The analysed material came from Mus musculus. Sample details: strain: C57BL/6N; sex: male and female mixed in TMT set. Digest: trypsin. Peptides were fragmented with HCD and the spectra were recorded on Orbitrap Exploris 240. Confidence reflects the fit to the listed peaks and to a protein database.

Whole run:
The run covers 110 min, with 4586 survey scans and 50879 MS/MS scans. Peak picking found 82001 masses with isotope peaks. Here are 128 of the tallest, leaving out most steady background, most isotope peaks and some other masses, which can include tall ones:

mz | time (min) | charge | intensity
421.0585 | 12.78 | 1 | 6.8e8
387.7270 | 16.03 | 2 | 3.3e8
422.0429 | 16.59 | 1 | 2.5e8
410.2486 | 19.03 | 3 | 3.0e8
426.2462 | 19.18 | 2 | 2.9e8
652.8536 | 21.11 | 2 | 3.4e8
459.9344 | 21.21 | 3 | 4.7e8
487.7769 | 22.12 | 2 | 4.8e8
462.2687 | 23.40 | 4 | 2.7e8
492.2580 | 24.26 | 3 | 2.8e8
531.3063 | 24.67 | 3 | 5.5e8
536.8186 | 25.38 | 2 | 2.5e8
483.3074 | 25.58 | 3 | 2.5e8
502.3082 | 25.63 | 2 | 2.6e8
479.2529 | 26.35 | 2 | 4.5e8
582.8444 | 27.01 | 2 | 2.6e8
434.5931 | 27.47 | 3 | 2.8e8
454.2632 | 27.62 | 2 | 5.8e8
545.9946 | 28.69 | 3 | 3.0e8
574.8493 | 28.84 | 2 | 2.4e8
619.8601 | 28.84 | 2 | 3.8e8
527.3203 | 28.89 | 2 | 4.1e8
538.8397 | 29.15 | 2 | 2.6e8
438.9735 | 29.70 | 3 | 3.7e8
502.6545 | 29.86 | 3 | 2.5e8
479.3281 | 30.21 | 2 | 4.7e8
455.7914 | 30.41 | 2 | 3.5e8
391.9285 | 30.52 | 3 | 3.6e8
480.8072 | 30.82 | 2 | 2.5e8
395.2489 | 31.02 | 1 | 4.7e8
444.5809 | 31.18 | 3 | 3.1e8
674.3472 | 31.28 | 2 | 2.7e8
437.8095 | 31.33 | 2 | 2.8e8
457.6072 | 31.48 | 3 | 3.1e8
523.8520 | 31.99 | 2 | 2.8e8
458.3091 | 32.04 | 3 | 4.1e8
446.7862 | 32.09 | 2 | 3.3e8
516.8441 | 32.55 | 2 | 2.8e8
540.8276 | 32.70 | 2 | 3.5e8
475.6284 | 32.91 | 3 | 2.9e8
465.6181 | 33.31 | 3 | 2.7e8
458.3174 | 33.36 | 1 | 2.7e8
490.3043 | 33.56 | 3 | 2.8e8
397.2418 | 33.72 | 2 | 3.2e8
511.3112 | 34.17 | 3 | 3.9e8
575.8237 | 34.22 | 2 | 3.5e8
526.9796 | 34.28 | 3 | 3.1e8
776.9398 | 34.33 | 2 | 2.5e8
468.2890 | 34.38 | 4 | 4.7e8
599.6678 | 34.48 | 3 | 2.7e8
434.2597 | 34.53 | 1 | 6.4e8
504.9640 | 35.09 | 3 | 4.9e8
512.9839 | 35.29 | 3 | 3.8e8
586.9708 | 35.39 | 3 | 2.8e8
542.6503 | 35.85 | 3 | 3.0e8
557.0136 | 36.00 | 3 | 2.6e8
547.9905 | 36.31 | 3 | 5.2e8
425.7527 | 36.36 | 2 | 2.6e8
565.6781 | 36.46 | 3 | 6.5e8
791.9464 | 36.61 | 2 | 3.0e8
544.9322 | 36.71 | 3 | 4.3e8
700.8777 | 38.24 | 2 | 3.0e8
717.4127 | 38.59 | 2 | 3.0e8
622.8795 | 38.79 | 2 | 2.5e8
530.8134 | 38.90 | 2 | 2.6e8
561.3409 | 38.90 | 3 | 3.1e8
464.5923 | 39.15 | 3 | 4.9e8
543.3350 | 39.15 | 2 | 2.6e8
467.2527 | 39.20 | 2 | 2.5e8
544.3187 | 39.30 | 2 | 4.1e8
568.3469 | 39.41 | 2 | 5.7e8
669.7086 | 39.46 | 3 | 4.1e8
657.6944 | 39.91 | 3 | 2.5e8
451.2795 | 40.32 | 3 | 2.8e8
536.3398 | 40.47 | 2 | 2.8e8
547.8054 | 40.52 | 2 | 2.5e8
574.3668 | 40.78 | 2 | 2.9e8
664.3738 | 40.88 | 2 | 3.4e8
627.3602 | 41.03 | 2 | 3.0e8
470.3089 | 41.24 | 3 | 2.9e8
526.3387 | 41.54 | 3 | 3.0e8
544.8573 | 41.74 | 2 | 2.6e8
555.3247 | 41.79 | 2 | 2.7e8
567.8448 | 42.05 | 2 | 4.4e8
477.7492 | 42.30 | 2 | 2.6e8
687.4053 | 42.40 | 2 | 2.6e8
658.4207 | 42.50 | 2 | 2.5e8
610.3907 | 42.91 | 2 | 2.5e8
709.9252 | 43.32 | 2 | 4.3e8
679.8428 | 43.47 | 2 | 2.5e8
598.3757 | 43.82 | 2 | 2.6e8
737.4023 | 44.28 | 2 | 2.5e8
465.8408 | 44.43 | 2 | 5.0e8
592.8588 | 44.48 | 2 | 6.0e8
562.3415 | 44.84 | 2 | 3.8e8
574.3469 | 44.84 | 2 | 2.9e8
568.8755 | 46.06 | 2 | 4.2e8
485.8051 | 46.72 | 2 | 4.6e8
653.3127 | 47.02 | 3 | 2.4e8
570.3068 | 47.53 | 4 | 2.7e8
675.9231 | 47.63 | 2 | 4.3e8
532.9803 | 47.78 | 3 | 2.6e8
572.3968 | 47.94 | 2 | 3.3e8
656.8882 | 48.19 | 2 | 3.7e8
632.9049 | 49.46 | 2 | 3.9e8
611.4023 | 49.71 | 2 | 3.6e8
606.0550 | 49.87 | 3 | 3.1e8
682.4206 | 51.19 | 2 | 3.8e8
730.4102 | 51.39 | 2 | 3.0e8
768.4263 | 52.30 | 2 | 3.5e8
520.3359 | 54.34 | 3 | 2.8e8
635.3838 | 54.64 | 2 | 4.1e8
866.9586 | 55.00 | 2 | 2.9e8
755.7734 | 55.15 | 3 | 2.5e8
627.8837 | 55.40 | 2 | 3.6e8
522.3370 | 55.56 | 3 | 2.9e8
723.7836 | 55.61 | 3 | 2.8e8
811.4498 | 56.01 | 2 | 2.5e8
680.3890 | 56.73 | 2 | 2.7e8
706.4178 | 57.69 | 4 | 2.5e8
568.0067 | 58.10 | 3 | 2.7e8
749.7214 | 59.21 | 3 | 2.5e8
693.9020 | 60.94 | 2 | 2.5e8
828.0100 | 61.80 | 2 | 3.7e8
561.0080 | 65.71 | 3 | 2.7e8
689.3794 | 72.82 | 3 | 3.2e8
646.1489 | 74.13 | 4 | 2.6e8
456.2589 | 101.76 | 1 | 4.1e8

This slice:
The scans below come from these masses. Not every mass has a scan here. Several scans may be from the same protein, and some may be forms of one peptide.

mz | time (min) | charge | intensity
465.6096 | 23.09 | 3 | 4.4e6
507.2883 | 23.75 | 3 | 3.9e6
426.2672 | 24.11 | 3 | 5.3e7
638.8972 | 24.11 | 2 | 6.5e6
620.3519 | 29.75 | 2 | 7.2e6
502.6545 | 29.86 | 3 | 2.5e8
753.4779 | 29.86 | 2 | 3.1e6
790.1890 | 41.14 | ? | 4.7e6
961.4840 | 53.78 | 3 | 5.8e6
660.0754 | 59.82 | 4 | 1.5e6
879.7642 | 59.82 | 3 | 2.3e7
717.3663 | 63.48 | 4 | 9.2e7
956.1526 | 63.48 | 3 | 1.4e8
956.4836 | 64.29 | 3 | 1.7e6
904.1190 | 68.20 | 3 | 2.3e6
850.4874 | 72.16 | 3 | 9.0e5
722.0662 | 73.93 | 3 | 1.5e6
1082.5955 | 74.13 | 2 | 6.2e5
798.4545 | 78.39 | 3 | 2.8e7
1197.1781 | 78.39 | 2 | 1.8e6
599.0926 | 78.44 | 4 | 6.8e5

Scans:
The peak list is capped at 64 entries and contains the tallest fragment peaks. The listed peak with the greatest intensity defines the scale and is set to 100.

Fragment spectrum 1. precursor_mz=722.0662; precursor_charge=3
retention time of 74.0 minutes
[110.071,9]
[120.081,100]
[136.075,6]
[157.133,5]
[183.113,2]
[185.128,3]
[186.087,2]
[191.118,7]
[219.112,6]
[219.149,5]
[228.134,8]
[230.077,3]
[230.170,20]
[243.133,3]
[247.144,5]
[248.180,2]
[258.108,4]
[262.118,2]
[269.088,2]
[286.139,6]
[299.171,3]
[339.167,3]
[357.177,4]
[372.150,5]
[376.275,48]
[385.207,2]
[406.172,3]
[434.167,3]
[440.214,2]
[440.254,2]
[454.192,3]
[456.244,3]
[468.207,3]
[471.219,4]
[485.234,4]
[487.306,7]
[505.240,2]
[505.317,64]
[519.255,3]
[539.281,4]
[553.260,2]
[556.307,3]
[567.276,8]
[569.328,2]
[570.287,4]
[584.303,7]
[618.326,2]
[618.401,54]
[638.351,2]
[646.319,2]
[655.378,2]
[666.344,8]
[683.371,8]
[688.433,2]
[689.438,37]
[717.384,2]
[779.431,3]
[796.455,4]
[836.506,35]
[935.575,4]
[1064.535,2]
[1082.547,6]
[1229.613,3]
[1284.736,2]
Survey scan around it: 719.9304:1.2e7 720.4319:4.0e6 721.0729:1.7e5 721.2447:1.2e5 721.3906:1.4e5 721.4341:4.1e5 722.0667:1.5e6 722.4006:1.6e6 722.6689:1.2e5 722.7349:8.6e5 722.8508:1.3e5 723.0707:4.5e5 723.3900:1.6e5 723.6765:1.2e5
Matched peaks:
120.08,imm. F
157.13,internal-AL-CO
185.13,internal-AL
186.09,internal-NA
191.12,internal-FA-CO
219.11,internal-FA
219.15,internal-FV-CO
228.13,b2
230.08,internal-GDG
230.17,whole tag
243.13,internal-LE
247.14,internal-FV
258.11,internal-AGE
262.12,internal-GGF
286.14,internal-GEV
299.17,b3
339.17,b4-NH3
357.18,internal-AGEV
372.15,internal-NAGE
376.28,y1
385.21,internal-GEVV
468.21,b5-NH3
485.23,b5
487.31,y2-H2O
505.32,y2
556.31,a6
567.28,b6-NH3
584.30,b6
618.40,y3
655.38,a7
666.34,b7-NH3
683.37,b7
689.44,y4
779.43,b8-NH3
796.46,b8
836.51,y5
935.58,y6
1064.54,b12-H2O
1082.55,b12
1229.61,b13
Potential peptides:
1. LNAGEVVIGDGGFVFALEK[TMT6plex], probability 0.99
Protein: Betaine--homocysteine S-methyltransferase 1 (Bhmt, O35490)

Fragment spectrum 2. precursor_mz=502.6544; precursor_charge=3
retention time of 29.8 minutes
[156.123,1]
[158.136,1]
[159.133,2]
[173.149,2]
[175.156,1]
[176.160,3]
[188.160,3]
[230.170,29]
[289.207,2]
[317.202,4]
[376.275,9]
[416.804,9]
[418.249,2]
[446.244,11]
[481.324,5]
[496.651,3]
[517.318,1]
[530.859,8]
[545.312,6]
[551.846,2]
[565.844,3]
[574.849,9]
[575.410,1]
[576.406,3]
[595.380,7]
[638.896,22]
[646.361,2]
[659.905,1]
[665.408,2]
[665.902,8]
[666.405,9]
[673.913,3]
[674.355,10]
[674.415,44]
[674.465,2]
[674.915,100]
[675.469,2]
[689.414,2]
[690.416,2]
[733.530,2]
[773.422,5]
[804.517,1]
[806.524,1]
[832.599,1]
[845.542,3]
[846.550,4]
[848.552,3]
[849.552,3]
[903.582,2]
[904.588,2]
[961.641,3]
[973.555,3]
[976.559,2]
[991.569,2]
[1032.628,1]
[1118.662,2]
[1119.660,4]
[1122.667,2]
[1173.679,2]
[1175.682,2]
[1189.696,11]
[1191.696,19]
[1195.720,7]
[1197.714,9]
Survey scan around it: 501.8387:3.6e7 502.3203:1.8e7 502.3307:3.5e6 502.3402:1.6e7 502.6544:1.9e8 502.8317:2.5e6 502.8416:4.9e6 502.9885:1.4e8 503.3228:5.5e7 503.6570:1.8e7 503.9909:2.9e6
Matched peaks:
230.17,whole tag
289.21,a1
317.20,b1
376.28,y1
416.80,y3^2+
418.25,a2
446.24,b2
481.32,y4^2+
496.65,prec-H2O^3+
517.32,a3
530.86,y5^2+
545.31,b3
565.84,b6^2+
595.38,y6^2+
646.36,a4
674.36,b4
733.53,y2
773.42,b5
832.60,y3
961.64,y4
Potential peptides:
1. [TMT6plex]-SEVEVK[TMT6plex]K[TMT6plex], probability 0.99
Protein: Betaine--homocysteine S-methyltransferase 1 (Bhmt, O35490)

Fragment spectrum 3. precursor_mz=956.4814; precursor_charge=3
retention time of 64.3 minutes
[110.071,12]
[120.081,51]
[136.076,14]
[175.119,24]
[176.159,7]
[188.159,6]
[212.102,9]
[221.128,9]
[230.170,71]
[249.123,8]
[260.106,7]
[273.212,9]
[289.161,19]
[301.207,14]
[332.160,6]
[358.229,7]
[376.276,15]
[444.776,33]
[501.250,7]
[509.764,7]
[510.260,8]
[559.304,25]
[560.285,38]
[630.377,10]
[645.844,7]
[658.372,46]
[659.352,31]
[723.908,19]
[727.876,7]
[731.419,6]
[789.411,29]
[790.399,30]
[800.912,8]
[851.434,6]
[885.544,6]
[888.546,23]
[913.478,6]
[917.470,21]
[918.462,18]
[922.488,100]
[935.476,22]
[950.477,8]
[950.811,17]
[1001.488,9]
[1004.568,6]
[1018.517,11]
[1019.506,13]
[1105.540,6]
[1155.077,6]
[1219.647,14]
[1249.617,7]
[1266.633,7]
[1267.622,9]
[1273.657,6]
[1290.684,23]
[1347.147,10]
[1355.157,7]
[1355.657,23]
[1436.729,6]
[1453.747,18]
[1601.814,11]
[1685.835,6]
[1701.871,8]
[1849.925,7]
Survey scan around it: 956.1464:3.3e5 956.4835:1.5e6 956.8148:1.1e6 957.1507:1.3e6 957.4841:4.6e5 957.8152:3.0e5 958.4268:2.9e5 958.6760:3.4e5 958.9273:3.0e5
Matched peaks:
120.08,imm. F
136.08,imm. Y
175.12,y1
221.13,internal-TF-CO
230.17,whole tag
249.12,internal-TF
273.21,a1
289.16,y2
301.21,b1
358.23,b2
444.78,y5^2+
559.30,b4
630.38,a5
645.84,y9^2+
658.37,b5
789.41,b6
800.91,y11^2+
851.43,y12^2+
888.55,y5
918.46,b7
950.48,prec-H2O^3+
950.81,prec-NH3^3+
1001.49,b8-H2O
1019.51,b8
1105.54,y16^2+
1155.08,y17^2+
1219.65,y8
1249.62,b10-H2O
1267.62,b10
1273.66,y9-NH3
1290.68,y9
1436.73,y10-NH3
1453.75,y10
1701.87,y12
Potential peptides:
1. [TMT6plex]-AGSNVMQ[Deamidated]TFTFYASEDK[TMT6plex]LENR, probability 0.70
2. [TMT6plex]-AGSN[Deamidated]VMQTFTFYASEDK[TMT6plex]LENR, probability 0.10
The fragments leave the site open.
Protein: Betaine--homocysteine S-methyltransferase 1 (Bhmt, O35490), if the peptide is right

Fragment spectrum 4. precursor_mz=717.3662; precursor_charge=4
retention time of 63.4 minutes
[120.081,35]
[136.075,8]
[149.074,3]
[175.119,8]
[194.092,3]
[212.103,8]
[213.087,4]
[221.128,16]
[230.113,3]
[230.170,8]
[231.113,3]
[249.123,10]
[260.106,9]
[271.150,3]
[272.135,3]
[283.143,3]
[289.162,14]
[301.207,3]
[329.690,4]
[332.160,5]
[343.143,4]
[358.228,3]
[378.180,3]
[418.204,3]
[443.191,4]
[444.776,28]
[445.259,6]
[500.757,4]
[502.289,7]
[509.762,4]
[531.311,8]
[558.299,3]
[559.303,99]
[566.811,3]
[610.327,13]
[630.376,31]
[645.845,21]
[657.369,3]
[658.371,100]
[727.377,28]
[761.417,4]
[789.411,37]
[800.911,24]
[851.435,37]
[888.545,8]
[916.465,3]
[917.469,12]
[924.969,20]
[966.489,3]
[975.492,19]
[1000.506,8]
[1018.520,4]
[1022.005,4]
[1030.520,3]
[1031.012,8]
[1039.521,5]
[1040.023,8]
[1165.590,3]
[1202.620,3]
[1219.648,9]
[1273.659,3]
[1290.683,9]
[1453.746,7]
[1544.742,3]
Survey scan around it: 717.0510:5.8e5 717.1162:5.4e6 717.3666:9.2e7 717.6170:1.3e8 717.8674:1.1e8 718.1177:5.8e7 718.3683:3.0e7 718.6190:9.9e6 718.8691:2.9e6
Matched peaks:
120.08,imm. F
136.08,imm. Y
175.12,y1
212.10,internal-QT-H2O
221.13,internal-TF-CO
230.11,internal-QT
230.17,whole tag
231.11,internal-TF-H2O
249.12,internal-TF
260.11,internal-MQ
271.15,y2-H2O
272.14,y2-NH3
289.16,y2
301.21,b1
358.23,b2
418.20,y3
444.78,y5^2+
445.26,b3
502.29,y6^2+
531.31,a4
558.30,y7-NH3^2+
559.30,b4
566.81,y7^2+
610.33,y8^2+
630.38,a5
645.85,y9^2+
658.37,b5
727.38,y10^2+
761.42,a6
789.41,b6
800.91,y11^2+
851.44,y12^2+
888.55,y5
917.47,b7
924.97,y13^2+
966.49,y14-H2O^2+
975.49,y14^2+
1000.51,b8-H2O
1018.52,b8
1030.52,y15-H2O^2+
1031.01,y15-NH3^2+
1039.52,y15^2+
1040.02,y15^2+ isotope
1165.59,b9
1202.62,y8-NH3
1219.65,y8
1273.66,y9-NH3
1290.68,y9
1453.75,y10
Potential peptides:
1. [TMT6plex]-AGSNVMQTFTFYASEDK[TMT6plex]LENR, probability 0.99
Protein: Betaine--homocysteine S-methyltransferase 1 (Bhmt, O35490)

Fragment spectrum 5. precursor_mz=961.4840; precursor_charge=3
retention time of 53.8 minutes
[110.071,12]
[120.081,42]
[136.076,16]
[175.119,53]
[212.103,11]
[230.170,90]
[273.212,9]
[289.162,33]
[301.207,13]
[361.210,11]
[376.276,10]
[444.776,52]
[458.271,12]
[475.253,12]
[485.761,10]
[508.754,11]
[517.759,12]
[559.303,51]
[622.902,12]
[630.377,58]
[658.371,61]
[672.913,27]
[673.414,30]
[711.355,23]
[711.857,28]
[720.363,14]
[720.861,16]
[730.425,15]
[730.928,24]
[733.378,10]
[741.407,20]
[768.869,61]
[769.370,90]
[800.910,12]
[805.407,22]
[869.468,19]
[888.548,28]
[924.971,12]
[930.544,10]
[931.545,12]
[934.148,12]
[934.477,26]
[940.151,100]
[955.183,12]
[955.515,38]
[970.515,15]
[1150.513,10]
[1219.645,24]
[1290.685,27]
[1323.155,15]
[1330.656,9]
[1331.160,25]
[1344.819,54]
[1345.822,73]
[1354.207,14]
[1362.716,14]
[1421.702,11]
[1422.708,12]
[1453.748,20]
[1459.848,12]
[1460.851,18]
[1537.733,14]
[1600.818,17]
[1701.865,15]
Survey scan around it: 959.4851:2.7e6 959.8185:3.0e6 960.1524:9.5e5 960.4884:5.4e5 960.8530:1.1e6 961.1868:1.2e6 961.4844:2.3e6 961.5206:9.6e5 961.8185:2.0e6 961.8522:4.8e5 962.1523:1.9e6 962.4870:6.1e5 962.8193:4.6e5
Relative to scan 4, the neutral mass is about 15.99 Da heavier. Shared peaks include that scan's y2, y5, y5^2+, y8, y9, y10, y11^2+ and y13^2+. Shifted by that mass: that scan's b6 to 805.41.
Matched peaks:
120.08,imm. F
136.08,imm. Y
175.12,y1
230.17,whole tag
273.21,a1
289.16,y2
301.21,b1
444.78,y5^2+
559.30,b4
630.38,a5
658.37,b5
741.41,b6-CH4SO
800.91,y11^2+
805.41,b6
869.47,b7-CH4SO
888.55,y5
924.97,y13^2+
940.15,prec-CH4SO^3+
970.52,b8-CH4SO
1219.65,y8
1290.69,y9
1453.75,y10
1600.82,y11
1701.87,y12
Potential peptides:
1. [TMT6plex]-AGSNVM[Oxidation]QTFTFYASEDK[TMT6plex]LENR, probability 0.99
Protein: Betaine--homocysteine S-methyltransferase 1 (Bhmt, O35490)

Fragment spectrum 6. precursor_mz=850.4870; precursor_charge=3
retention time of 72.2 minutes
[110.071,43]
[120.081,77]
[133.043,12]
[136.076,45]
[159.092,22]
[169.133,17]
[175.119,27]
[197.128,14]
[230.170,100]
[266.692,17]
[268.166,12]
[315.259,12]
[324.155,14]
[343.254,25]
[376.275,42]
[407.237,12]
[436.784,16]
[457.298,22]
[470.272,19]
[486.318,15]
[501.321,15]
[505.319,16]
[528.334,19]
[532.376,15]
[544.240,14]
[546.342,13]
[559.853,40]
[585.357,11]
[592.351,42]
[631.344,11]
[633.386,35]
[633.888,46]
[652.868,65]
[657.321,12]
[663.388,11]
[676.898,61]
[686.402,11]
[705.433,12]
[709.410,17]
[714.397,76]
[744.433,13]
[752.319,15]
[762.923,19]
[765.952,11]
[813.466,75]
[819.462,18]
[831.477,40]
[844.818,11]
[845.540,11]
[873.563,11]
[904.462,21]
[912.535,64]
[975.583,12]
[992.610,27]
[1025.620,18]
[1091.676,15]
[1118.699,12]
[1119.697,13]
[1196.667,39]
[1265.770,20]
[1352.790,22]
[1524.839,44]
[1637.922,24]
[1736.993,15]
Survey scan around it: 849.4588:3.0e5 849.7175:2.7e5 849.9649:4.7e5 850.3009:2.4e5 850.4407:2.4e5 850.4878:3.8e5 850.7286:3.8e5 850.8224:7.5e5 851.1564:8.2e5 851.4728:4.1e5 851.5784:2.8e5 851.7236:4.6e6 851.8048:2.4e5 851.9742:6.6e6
Matched peaks:
120.08,imm. F
175.12,y1
230.17,whole tag
266.69,y2^2+
315.26,a1
343.25,b1
457.30,b2
528.33,b3
532.38,y2
546.34,y7^2+
585.36,b4
676.90,y10^2+
686.40,a5
714.40,b5
762.92,y12^2+
813.47,b6
819.46,y13^2+
844.82,prec-NH3^3+
845.54,y5
912.54,b7
975.58,y6-NH3
992.61,y6
1025.62,b8
1091.68,y7
1352.79,y10
1524.84,y12
1637.92,y13
1736.99,y14
Potential peptides:
1. [TMT6plex]-LNAGEVVIGDGGFVFALEK[TMT6plex]R, probability 0.99
Protein: Betaine--homocysteine S-methyltransferase 1 (Bhmt, O35490)

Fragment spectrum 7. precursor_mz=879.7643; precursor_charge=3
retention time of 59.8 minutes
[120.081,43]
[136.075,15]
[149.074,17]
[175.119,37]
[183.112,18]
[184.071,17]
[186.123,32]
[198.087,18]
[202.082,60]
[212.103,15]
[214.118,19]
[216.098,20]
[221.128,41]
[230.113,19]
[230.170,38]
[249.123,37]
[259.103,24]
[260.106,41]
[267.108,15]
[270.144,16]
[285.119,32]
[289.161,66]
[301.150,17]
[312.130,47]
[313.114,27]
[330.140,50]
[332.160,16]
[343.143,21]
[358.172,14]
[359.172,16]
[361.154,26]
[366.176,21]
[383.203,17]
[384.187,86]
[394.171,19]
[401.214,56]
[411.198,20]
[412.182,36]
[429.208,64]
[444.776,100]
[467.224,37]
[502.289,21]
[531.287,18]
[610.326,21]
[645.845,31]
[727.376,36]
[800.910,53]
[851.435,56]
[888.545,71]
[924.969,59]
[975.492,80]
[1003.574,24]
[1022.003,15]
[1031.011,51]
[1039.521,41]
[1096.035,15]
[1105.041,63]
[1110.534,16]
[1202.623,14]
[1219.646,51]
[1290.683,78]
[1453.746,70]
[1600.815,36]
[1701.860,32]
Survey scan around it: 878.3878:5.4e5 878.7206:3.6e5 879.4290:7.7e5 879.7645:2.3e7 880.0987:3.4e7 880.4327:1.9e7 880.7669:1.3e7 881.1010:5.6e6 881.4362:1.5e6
Compared with scan 4, this peptide measures about 229.16 Da lighter. Recurring here: scan 4's y9^2+, y10, y10^2+, y11^2+, y12^2+, y13^2+, y14^2+ and y15^2+. Moved by the same mass: scan 4's b3 to 216.10, b4 to 330.14, b5 to 429.21.
Matched peaks:
120.08,imm. F
136.08,imm. Y
175.12,y1
184.07,internal-SN-H2O
186.12,internal-NV-CO
198.09,b3-H2O
202.08,internal-SN
212.10,internal-QT-H2O
214.12,internal-NV
216.10,b3
221.13,internal-TF-CO
230.11,internal-QT
230.17,whole tag
249.12,internal-TF
259.10,internal-GSN
260.11,internal-MQ
289.16,y2
301.15,internal-SNV
312.13,b4-H2O
313.11,b4-NH3
330.14,b4
343.14,internal-MQT-H2O
358.17,internal-GSNV
359.17,internal-VMQ
361.15,internal-MQT
401.21,a5
411.20,b5-H2O
412.18,b5-NH3
429.21,b5
444.78,y5^2+
502.29,y6^2+
531.29,y4
610.33,y8^2+
645.85,y9^2+
727.38,y10^2+
800.91,y11^2+
851.44,y12^2+
888.55,y5
924.97,y13^2+
975.49,y14^2+
1003.57,y6
1031.01,y15-NH3^2+
1039.52,y15^2+
1096.04,y16-H2O^2+
1105.04,y16^2+
1110.53,b18^2+
1202.62,y8-NH3
1219.65,y8
1290.68,y9
1453.75,y10
1600.82,y11
1701.86,y12
Potential peptides:
1. AGSNVMQTFTFYASEDK[TMT6plex]LENR, probability 0.99
Protein: Betaine--homocysteine S-methyltransferase 1 (Bhmt, O35490)

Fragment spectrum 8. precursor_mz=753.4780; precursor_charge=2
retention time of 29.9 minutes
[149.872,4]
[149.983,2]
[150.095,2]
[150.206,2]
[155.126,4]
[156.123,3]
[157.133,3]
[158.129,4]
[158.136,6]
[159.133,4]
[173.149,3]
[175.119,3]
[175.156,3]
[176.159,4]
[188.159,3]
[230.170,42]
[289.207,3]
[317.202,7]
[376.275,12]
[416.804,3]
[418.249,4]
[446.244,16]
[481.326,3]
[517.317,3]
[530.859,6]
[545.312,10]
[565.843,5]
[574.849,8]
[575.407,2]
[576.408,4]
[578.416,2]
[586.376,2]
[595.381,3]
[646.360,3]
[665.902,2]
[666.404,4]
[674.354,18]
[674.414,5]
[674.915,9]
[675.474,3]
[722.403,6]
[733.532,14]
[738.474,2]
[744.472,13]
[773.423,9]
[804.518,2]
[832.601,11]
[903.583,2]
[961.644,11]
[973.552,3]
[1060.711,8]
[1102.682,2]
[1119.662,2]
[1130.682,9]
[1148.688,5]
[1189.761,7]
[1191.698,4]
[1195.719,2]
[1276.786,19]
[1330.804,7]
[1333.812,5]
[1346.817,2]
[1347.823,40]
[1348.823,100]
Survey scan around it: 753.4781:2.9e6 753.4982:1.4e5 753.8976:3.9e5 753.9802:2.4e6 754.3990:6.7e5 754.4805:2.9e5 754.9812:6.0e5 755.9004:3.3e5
Same neutral mass as scan 2, in a different charge state and at about the same time. Shared peaks include that scan's b6^2+, y1, y2, y3, y4, y4^2+, y5^2+ and y6^2+.
Matched peaks:
230.17,whole tag
289.21,a1
317.20,b1
376.28,y1
418.25,a2
446.24,b2
481.33,y4^2+
517.32,a3
530.86,y5^2+
545.31,b3
565.84,b6^2+
586.38,y6-H2O^2+
595.38,y6^2+
646.36,a4
674.35,b4
733.53,y2
744.47,prec-H2O^2+
773.42,b5
832.60,y3
961.64,y4
1060.71,y5
1102.68,a6
1130.68,b6
1189.76,y6
Potential peptides:
1. [TMT6plex]-SEVEVK[TMT6plex]K[TMT6plex], probability 0.99
Protein: Betaine--homocysteine S-methyltransferase 1 (Bhmt, O35490)

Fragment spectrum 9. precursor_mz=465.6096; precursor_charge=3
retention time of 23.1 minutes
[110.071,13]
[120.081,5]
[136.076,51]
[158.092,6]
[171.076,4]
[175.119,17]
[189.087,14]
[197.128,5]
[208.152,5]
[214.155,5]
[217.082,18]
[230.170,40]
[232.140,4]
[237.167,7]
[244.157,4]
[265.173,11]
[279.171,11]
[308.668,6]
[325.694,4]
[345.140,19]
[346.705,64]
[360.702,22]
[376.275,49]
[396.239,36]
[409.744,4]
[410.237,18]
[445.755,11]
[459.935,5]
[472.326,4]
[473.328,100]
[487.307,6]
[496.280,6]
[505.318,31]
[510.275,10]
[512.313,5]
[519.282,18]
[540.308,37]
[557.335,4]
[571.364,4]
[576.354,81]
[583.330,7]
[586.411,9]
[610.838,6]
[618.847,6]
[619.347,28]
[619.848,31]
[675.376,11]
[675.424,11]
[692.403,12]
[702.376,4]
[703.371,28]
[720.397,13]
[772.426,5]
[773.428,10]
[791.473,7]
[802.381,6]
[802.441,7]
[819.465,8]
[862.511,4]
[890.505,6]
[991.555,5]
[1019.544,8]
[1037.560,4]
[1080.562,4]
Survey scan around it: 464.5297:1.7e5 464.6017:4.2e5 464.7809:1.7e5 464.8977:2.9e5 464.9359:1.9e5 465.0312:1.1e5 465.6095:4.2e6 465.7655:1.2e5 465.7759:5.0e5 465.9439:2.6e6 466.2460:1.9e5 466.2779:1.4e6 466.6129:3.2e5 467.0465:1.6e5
Matched peaks:
136.08,imm. Y
230.17,whole tag
244.16,y2-H2O^2+
279.17,b3^2+
360.70,b4^2+
376.28,y1
410.24,b5^2+
445.76,b6^2+
459.94,prec-NH3^3+
487.31,y2-H2O
505.32,y2
510.28,b7^2+
540.31,b3-NH3
557.34,b3
576.35,y3
675.42,y4
692.40,a4
703.37,b4-NH3
720.40,b4
791.47,a5
802.44,b5-NH3
819.47,b5
862.51,a6
890.51,b6
991.56,a7
1019.54,b7
Potential peptides:
1. [TMT6plex]-RGNYVAEK[TMT6plex], probability 0.98
Protein: Betaine--homocysteine S-methyltransferase 1 (Bhmt, O35490)

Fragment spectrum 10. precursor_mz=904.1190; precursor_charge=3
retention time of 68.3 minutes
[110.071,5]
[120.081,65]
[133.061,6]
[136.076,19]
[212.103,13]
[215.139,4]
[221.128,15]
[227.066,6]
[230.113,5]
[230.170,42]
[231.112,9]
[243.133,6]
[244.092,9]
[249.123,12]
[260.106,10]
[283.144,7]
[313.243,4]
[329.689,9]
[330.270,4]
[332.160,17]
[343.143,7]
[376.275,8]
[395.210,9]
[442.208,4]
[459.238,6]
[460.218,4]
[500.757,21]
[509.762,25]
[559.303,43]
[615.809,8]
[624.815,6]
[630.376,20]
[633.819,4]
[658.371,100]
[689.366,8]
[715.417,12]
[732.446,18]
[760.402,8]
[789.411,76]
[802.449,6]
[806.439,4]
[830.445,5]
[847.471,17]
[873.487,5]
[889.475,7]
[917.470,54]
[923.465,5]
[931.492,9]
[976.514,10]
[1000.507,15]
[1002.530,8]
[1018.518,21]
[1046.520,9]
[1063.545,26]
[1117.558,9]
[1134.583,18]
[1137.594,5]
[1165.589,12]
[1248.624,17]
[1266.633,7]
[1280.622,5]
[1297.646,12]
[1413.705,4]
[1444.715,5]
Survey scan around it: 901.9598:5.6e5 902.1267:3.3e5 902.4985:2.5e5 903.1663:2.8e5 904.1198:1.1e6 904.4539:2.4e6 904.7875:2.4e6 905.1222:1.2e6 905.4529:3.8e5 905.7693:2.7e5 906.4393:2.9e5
Against scan 4, this peptide measures about 156.10 Da lighter. The peaks in common include scan 4's b4, b5, b6, b7, b8 and b9. Moved by the same mass: that scan's y2 to 133.06 (y1 here), y5 to 732.45 (y4 here), y8 to 1063.55 (y7 here), y9 to 1134.58 (y8 here), y10 to 1297.65 (y9 here).
Matched peaks:
120.08,imm. F
133.06,y1
136.08,imm. Y
212.10,internal-QT-H2O
215.14,internal-LE-CO
221.13,internal-TF-CO
230.11,internal-QT
230.17,whole tag
231.11,internal-TF-H2O
243.13,internal-LE
244.09,y2-H2O
249.12,internal-TF
260.11,internal-MQ
460.22,internal-VMQT
559.30,b4
630.38,a5
658.37,b5
689.37,internal-SEDK[TMT6plex]
715.42,y4-NH3
732.45,y4
789.41,b6
830.45,y5-NH3
847.47,y5
889.48,a7
917.47,b7
976.51,y6
1000.51,b8-H2O
1018.52,b8
1046.52,y7-NH3
1063.55,y7
1117.56,y8-NH3
1134.58,y8
1137.59,a9
1165.59,b9
1248.62,b10-H2O
1266.63,b10
1280.62,y9-NH3
1297.65,y9
1413.71,b11
1444.72,y10
Potential peptides:
1. [TMT6plex]-AGSNVMQTFTFYASEDK[TMT6plex]LEN, probability 0.99
Protein: Betaine--homocysteine S-methyltransferase 1 (Bhmt, O35490)

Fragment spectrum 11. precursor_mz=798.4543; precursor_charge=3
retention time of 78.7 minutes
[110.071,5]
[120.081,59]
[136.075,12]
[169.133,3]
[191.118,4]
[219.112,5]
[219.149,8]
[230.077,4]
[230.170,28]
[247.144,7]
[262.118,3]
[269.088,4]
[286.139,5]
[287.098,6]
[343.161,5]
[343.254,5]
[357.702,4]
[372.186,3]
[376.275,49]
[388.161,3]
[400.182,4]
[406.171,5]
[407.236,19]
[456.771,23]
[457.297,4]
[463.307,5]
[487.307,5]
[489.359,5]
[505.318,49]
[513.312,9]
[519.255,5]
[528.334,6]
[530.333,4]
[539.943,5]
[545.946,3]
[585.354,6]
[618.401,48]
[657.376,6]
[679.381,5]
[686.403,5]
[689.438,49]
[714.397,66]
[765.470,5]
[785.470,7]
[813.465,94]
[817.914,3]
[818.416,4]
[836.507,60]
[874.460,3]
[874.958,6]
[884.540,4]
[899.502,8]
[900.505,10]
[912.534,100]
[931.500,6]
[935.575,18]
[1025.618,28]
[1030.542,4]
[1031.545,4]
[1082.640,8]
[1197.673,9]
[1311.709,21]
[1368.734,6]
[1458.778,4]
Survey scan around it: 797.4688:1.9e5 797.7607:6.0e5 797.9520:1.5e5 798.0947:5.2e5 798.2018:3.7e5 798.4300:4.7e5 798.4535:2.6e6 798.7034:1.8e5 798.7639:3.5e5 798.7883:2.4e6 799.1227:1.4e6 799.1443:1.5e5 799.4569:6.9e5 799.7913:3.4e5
Relative to scan 1, this peptide measures about 229.16 Da heavier. The peaks in common include scan 1's y1, y2, y3, y4, y5 and y6. Moved by the same mass: scan 1's b2 to 457.30, b3 to 528.33, b5 to 714.40, b6 to 813.47, b7 to 912.53.
Matched peaks:
120.08,imm. F
191.12,internal-FA-CO
219.11,internal-FA
219.15,internal-FV-CO
230.08,internal-GDG
230.17,whole tag
247.14,internal-FV
262.12,internal-GGF
286.14,internal-GEV
287.10,internal-GDGG
343.16,internal-IGDG
343.25,b1
376.28,y1
457.30,b2
487.31,y2-H2O
505.32,y2
528.33,b3
585.35,b4
618.40,y3
686.40,a5
689.44,y4
714.40,b5
785.47,a6
813.47,b6
836.51,y5
884.54,a7
912.53,b7
935.58,y6
1025.62,b8
1082.64,b9
1197.67,b10
1311.71,b12
1368.73,y11
1458.78,b13
Potential peptides:
1. [TMT6plex]-LNAGEVVIGDGGFVFALEK[TMT6plex], probability 0.99
Protein: Betaine--homocysteine S-methyltransferase 1 (Bhmt, O35490)
Likely also present: [TMT6plex]-IAQDLEMYGVNYFEIK[TMT6plex] [z=3] - y2 489.36, b4 657.38, y4 765.47, b6 899.50, b7 1030.54

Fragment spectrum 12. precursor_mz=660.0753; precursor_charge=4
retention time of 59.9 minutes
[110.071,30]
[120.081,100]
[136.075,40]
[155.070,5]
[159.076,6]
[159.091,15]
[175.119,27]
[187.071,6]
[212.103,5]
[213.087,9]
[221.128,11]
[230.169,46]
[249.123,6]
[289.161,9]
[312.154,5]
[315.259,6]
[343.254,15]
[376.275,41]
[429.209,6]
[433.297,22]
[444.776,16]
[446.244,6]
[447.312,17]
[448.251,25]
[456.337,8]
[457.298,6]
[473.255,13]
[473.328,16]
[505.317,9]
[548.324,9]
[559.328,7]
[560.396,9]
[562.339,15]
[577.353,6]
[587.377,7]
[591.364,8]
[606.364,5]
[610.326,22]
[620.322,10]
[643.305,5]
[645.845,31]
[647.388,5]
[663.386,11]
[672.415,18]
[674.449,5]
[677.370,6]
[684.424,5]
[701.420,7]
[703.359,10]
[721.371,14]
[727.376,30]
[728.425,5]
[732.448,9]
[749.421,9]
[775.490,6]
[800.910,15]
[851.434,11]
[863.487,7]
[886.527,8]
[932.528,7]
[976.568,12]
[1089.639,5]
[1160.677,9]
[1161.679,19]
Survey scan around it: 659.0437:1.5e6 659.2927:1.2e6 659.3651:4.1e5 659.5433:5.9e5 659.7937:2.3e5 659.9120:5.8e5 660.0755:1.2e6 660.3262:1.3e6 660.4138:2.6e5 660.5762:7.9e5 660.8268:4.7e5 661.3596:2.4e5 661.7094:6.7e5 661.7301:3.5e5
The same neutral mass as scan 7, in a different charge state and at about the same time. The peaks in common include that scan's y1, y2, y5^2+, y8^2+, y9^2+, y10^2+, y11^2+ and y12^2+.
Matched peaks:
120.08,imm. F
136.08,imm. Y
175.12,y1
230.17,whole tag
289.16,y2
429.21,b5
444.78,y5^2+
610.33,y8^2+
645.85,y9^2+
727.38,y10^2+
800.91,y11^2+
851.43,y12^2+
Potential peptides:
1. AGSNVMQTFTFYASEDK[TMT6plex]LENR, probability 0.90
Protein: Betaine--homocysteine S-methyltransferase 1 (Bhmt, O35490)

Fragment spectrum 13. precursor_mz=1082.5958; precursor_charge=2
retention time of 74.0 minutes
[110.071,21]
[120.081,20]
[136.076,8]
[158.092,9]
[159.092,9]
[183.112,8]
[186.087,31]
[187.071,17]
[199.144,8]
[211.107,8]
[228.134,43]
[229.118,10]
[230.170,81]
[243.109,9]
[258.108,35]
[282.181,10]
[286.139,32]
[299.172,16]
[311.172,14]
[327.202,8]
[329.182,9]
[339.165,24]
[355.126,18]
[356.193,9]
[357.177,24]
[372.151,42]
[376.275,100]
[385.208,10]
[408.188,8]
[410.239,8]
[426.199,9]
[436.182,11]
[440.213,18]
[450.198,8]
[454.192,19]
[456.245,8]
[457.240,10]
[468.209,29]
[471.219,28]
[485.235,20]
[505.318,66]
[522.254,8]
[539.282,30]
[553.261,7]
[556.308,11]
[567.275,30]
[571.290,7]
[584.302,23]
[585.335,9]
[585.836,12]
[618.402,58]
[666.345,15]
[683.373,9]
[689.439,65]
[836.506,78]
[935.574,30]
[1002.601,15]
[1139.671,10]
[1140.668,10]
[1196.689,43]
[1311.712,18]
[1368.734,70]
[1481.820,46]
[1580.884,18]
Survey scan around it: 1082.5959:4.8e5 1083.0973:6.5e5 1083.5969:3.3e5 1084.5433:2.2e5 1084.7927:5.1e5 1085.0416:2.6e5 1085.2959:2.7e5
The same neutral mass as scan 1, at another charge and at about the same time. The peaks in common include scan 1's b6, b7, y1, y2, y3, y4, y5 and y6.
Matched peaks:
120.08,imm. F
158.09,internal-NA-CO
186.09,internal-NA
187.07,internal-GE
199.14,internal-VV
211.11,b2-NH3
228.13,b2
229.12,internal-EV
230.17,whole tag
243.11,internal-NAG
258.11,internal-AGE
286.14,internal-GEV
299.17,b3
339.17,b4-NH3
356.19,b4
357.18,internal-AGEV
372.15,internal-NAGE
376.28,y1
385.21,internal-GEVV
457.24,a5
468.21,b5-NH3
485.24,b5
505.32,y2
556.31,a6
567.28,b6-NH3
584.30,b6
618.40,y3
666.35,b7-NH3
683.37,b7
689.44,y4
836.51,y5
935.57,y6
1139.67,y8
1140.67,y8 isotope
1196.69,y9
1311.71,y10
1368.73,y11
1481.82,y12
1580.88,y13
Potential peptides:
1. LNAGEVVIGDGGFVFALEK[TMT6plex], probability 0.99
Protein: Betaine--homocysteine S-methyltransferase 1 (Bhmt, O35490)

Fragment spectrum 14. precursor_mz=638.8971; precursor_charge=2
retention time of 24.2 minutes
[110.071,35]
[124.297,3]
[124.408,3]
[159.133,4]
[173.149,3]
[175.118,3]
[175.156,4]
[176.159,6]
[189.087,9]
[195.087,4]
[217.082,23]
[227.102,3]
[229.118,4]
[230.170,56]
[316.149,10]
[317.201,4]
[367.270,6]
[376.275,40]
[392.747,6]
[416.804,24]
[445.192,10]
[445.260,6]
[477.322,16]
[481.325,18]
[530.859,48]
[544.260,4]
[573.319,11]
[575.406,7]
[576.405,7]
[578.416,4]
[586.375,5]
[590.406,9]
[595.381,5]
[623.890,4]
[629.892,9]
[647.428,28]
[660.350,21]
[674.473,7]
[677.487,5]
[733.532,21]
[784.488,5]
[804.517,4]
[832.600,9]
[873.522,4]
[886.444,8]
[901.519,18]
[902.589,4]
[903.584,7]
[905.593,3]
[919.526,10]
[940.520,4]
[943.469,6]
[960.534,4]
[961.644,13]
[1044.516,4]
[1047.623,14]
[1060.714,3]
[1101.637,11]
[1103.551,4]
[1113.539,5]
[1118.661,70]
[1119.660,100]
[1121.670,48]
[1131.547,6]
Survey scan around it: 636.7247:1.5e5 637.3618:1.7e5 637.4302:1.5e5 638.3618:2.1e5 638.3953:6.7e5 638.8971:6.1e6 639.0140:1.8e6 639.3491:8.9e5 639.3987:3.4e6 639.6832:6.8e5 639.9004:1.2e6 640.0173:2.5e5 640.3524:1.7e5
Compared with scan 2, this peptide measures about 229.16 Da lighter. Shared peaks include scan 2's y1, y2, y3, y4, y4^2+, y5^2+ and y6^2+. Shifted by that mass: that scan's b2 to 217.08, b3 to 316.15, b4 to 445.19, b5 to 544.26.
Matched peaks:
189.09,a2
217.08,b2
230.17,whole tag
316.15,b3
376.28,y1
445.19,b4
481.33,y4^2+
530.86,y5^2+
544.26,b5
586.38,y6-H2O^2+
595.38,y6^2+
629.89,prec-H2O^2+
733.53,y2
832.60,y3
873.52,a6
901.52,b6
961.64,y4
1060.71,y5
Potential peptides:
1. SEVEVK[TMT6plex]K[TMT6plex], probability 0.99
Protein: Betaine--homocysteine S-methyltransferase 1 (Bhmt, O35490)

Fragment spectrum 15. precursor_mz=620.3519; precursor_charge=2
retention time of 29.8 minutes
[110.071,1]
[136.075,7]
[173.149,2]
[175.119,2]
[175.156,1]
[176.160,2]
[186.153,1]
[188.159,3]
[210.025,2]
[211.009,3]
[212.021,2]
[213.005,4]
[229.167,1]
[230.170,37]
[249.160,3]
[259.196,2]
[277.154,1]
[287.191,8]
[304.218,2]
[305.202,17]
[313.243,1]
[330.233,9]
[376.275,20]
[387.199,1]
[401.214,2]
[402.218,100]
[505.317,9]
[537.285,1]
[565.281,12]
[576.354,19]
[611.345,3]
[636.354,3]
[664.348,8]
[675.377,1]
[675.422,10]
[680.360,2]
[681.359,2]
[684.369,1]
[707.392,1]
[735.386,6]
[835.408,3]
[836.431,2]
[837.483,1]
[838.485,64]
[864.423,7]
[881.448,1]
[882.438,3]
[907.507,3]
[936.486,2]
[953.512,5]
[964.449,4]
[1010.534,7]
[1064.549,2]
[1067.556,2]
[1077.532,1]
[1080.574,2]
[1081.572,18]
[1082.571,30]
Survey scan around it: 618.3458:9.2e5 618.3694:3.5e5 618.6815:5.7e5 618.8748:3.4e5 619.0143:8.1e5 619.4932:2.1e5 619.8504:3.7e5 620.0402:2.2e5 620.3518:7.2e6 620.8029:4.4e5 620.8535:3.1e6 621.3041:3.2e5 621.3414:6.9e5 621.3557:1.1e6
Against scan 9, this peptide measures about 155.12 Da lighter. Shared peaks include scan 9's y1, y2, y3 and y4. Moved by the same mass: that scan's b3 to 402.22 (b2 here), b4 to 565.28 (b3 here), b5 to 664.35 (b4 here), b6 to 735.39 (b5 here), b7 to 864.42 (b6 here).
Matched peaks:
136.08,imm. Y
230.17,whole tag
259.20,a1
287.19,b1
376.28,y1
402.22,b2
505.32,y2
537.29,a3
565.28,b3
576.35,y3
611.35,prec-H2O^2+
636.35,a4
664.35,b4
675.42,y4
707.39,a5
735.39,b5
836.43,a6
838.49,y5
864.42,b6
936.49,y6-NH3
953.51,y6
Potential peptides:
1. [TMT6plex]-GN[Deamidated]YVAEK[TMT6plex], probability 0.99
Protein: Betaine--homocysteine S-methyltransferase 1 (Bhmt, O35490)

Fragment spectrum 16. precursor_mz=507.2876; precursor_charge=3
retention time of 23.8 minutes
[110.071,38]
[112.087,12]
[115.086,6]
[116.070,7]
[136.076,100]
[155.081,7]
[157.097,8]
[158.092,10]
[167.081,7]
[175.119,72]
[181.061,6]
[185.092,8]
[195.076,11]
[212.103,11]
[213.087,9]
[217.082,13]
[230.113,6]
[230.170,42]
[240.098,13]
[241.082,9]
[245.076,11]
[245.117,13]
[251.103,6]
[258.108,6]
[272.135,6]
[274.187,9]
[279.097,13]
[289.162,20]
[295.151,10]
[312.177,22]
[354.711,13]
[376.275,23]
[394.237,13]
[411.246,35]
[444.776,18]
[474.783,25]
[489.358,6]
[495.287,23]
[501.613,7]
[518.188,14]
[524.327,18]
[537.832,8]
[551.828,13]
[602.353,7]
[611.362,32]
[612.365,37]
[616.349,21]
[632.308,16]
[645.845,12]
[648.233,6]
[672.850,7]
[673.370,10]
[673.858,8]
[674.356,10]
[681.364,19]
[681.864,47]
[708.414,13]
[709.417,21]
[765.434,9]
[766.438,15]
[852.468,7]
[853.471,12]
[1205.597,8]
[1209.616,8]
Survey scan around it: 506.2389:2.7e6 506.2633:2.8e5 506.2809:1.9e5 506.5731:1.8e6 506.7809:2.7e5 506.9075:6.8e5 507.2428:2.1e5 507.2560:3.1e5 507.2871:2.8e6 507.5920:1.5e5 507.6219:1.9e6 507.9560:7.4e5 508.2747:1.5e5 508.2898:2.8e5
Relative to scan 7, this peptide measures about 1117.43 Da lighter. The peaks in common include scan 7's y1, y2 and y5^2+. Shifted by that mass, divided by the ion's charge: scan 7's b18^2+ to 551.83 (b6^2+ here).
Matched peaks:
112.09,imm. R-NH3
158.09,y1-NH3
175.12,y1
230.17,whole tag
272.14,y2-NH3
289.16,y2
444.78,y5^2+
495.29,b5^2+
501.61,prec-NH3^3+
551.83,b6^2+
616.35,b7^2+
632.31,b4
673.37,b8^2+
Potential peptides:
1. [TMT6plex]-ASEDK[TMT6plex]LENR, probability 0.98
Protein: Betaine--homocysteine S-methyltransferase 1 (Bhmt, O35490)

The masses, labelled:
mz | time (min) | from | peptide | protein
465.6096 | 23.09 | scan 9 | [TMT6plex]-RGNYVAEK[TMT6plex] | Bhmt
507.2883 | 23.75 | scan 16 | [TMT6plex]-ASEDK[TMT6plex]LENR | Bhmt
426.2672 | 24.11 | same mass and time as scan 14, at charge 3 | SEVEVK[TMT6plex]K[TMT6plex] | Bhmt
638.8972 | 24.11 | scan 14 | SEVEVK[TMT6plex]K[TMT6plex] | Bhmt
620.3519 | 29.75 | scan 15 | [TMT6plex]-GN[Deamidated]YVAEK[TMT6plex] | Bhmt
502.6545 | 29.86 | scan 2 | [TMT6plex]-SEVEVK[TMT6plex]K[TMT6plex] | Bhmt
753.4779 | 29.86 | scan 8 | [TMT6plex]-SEVEVK[TMT6plex]K[TMT6plex] | Bhmt
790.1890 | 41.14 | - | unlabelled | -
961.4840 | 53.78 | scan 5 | [TMT6plex]-AGSNVM[Oxidation]QTFTFYASEDK[TMT6plex]LENR | Bhmt
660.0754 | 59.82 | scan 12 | AGSNVMQTFTFYASEDK[TMT6plex]LENR | Bhmt
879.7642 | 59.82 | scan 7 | AGSNVMQTFTFYASEDK[TMT6plex]LENR | Bhmt
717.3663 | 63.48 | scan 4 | [TMT6plex]-AGSNVMQTFTFYASEDK[TMT6plex]LENR | Bhmt
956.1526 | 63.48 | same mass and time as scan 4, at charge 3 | [TMT6plex]-AGSNVMQTFTFYASEDK[TMT6plex]LENR | Bhmt
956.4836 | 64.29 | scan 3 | [TMT6plex]-AGSNVMQ[Deamidated]TFTFYASEDK[TMT6plex]LENR (uncertain) | Bhmt, if the peptide is right
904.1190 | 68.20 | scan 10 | [TMT6plex]-AGSNVMQTFTFYASEDK[TMT6plex]LEN | Bhmt
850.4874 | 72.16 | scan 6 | [TMT6plex]-LNAGEVVIGDGGFVFALEK[TMT6plex]R | Bhmt
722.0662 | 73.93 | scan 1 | LNAGEVVIGDGGFVFALEK[TMT6plex] | Bhmt
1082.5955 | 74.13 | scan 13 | LNAGEVVIGDGGFVFALEK[TMT6plex] | Bhmt
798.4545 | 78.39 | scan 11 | [TMT6plex]-LNAGEVVIGDGGFVFALEK[TMT6plex] | Bhmt
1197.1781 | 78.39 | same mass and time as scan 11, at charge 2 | [TMT6plex]-LNAGEVVIGDGGFVFALEK[TMT6plex] | Bhmt
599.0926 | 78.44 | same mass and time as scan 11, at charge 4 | [TMT6plex]-LNAGEVVIGDGGFVFALEK[TMT6plex] | Bhmt

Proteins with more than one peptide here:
- Scans 1, 2, 4, 5, 6, 7, 8, 9, 10, 11, 12, 13, 14, 15 and 16: 8 peptides of Betaine--homocysteine S-methyltransferase 1 (Bhmt, O35490). These scans cover residues 17-36, 66-93 and 133-139 of its 407 residues. Scan 3 may belong here too.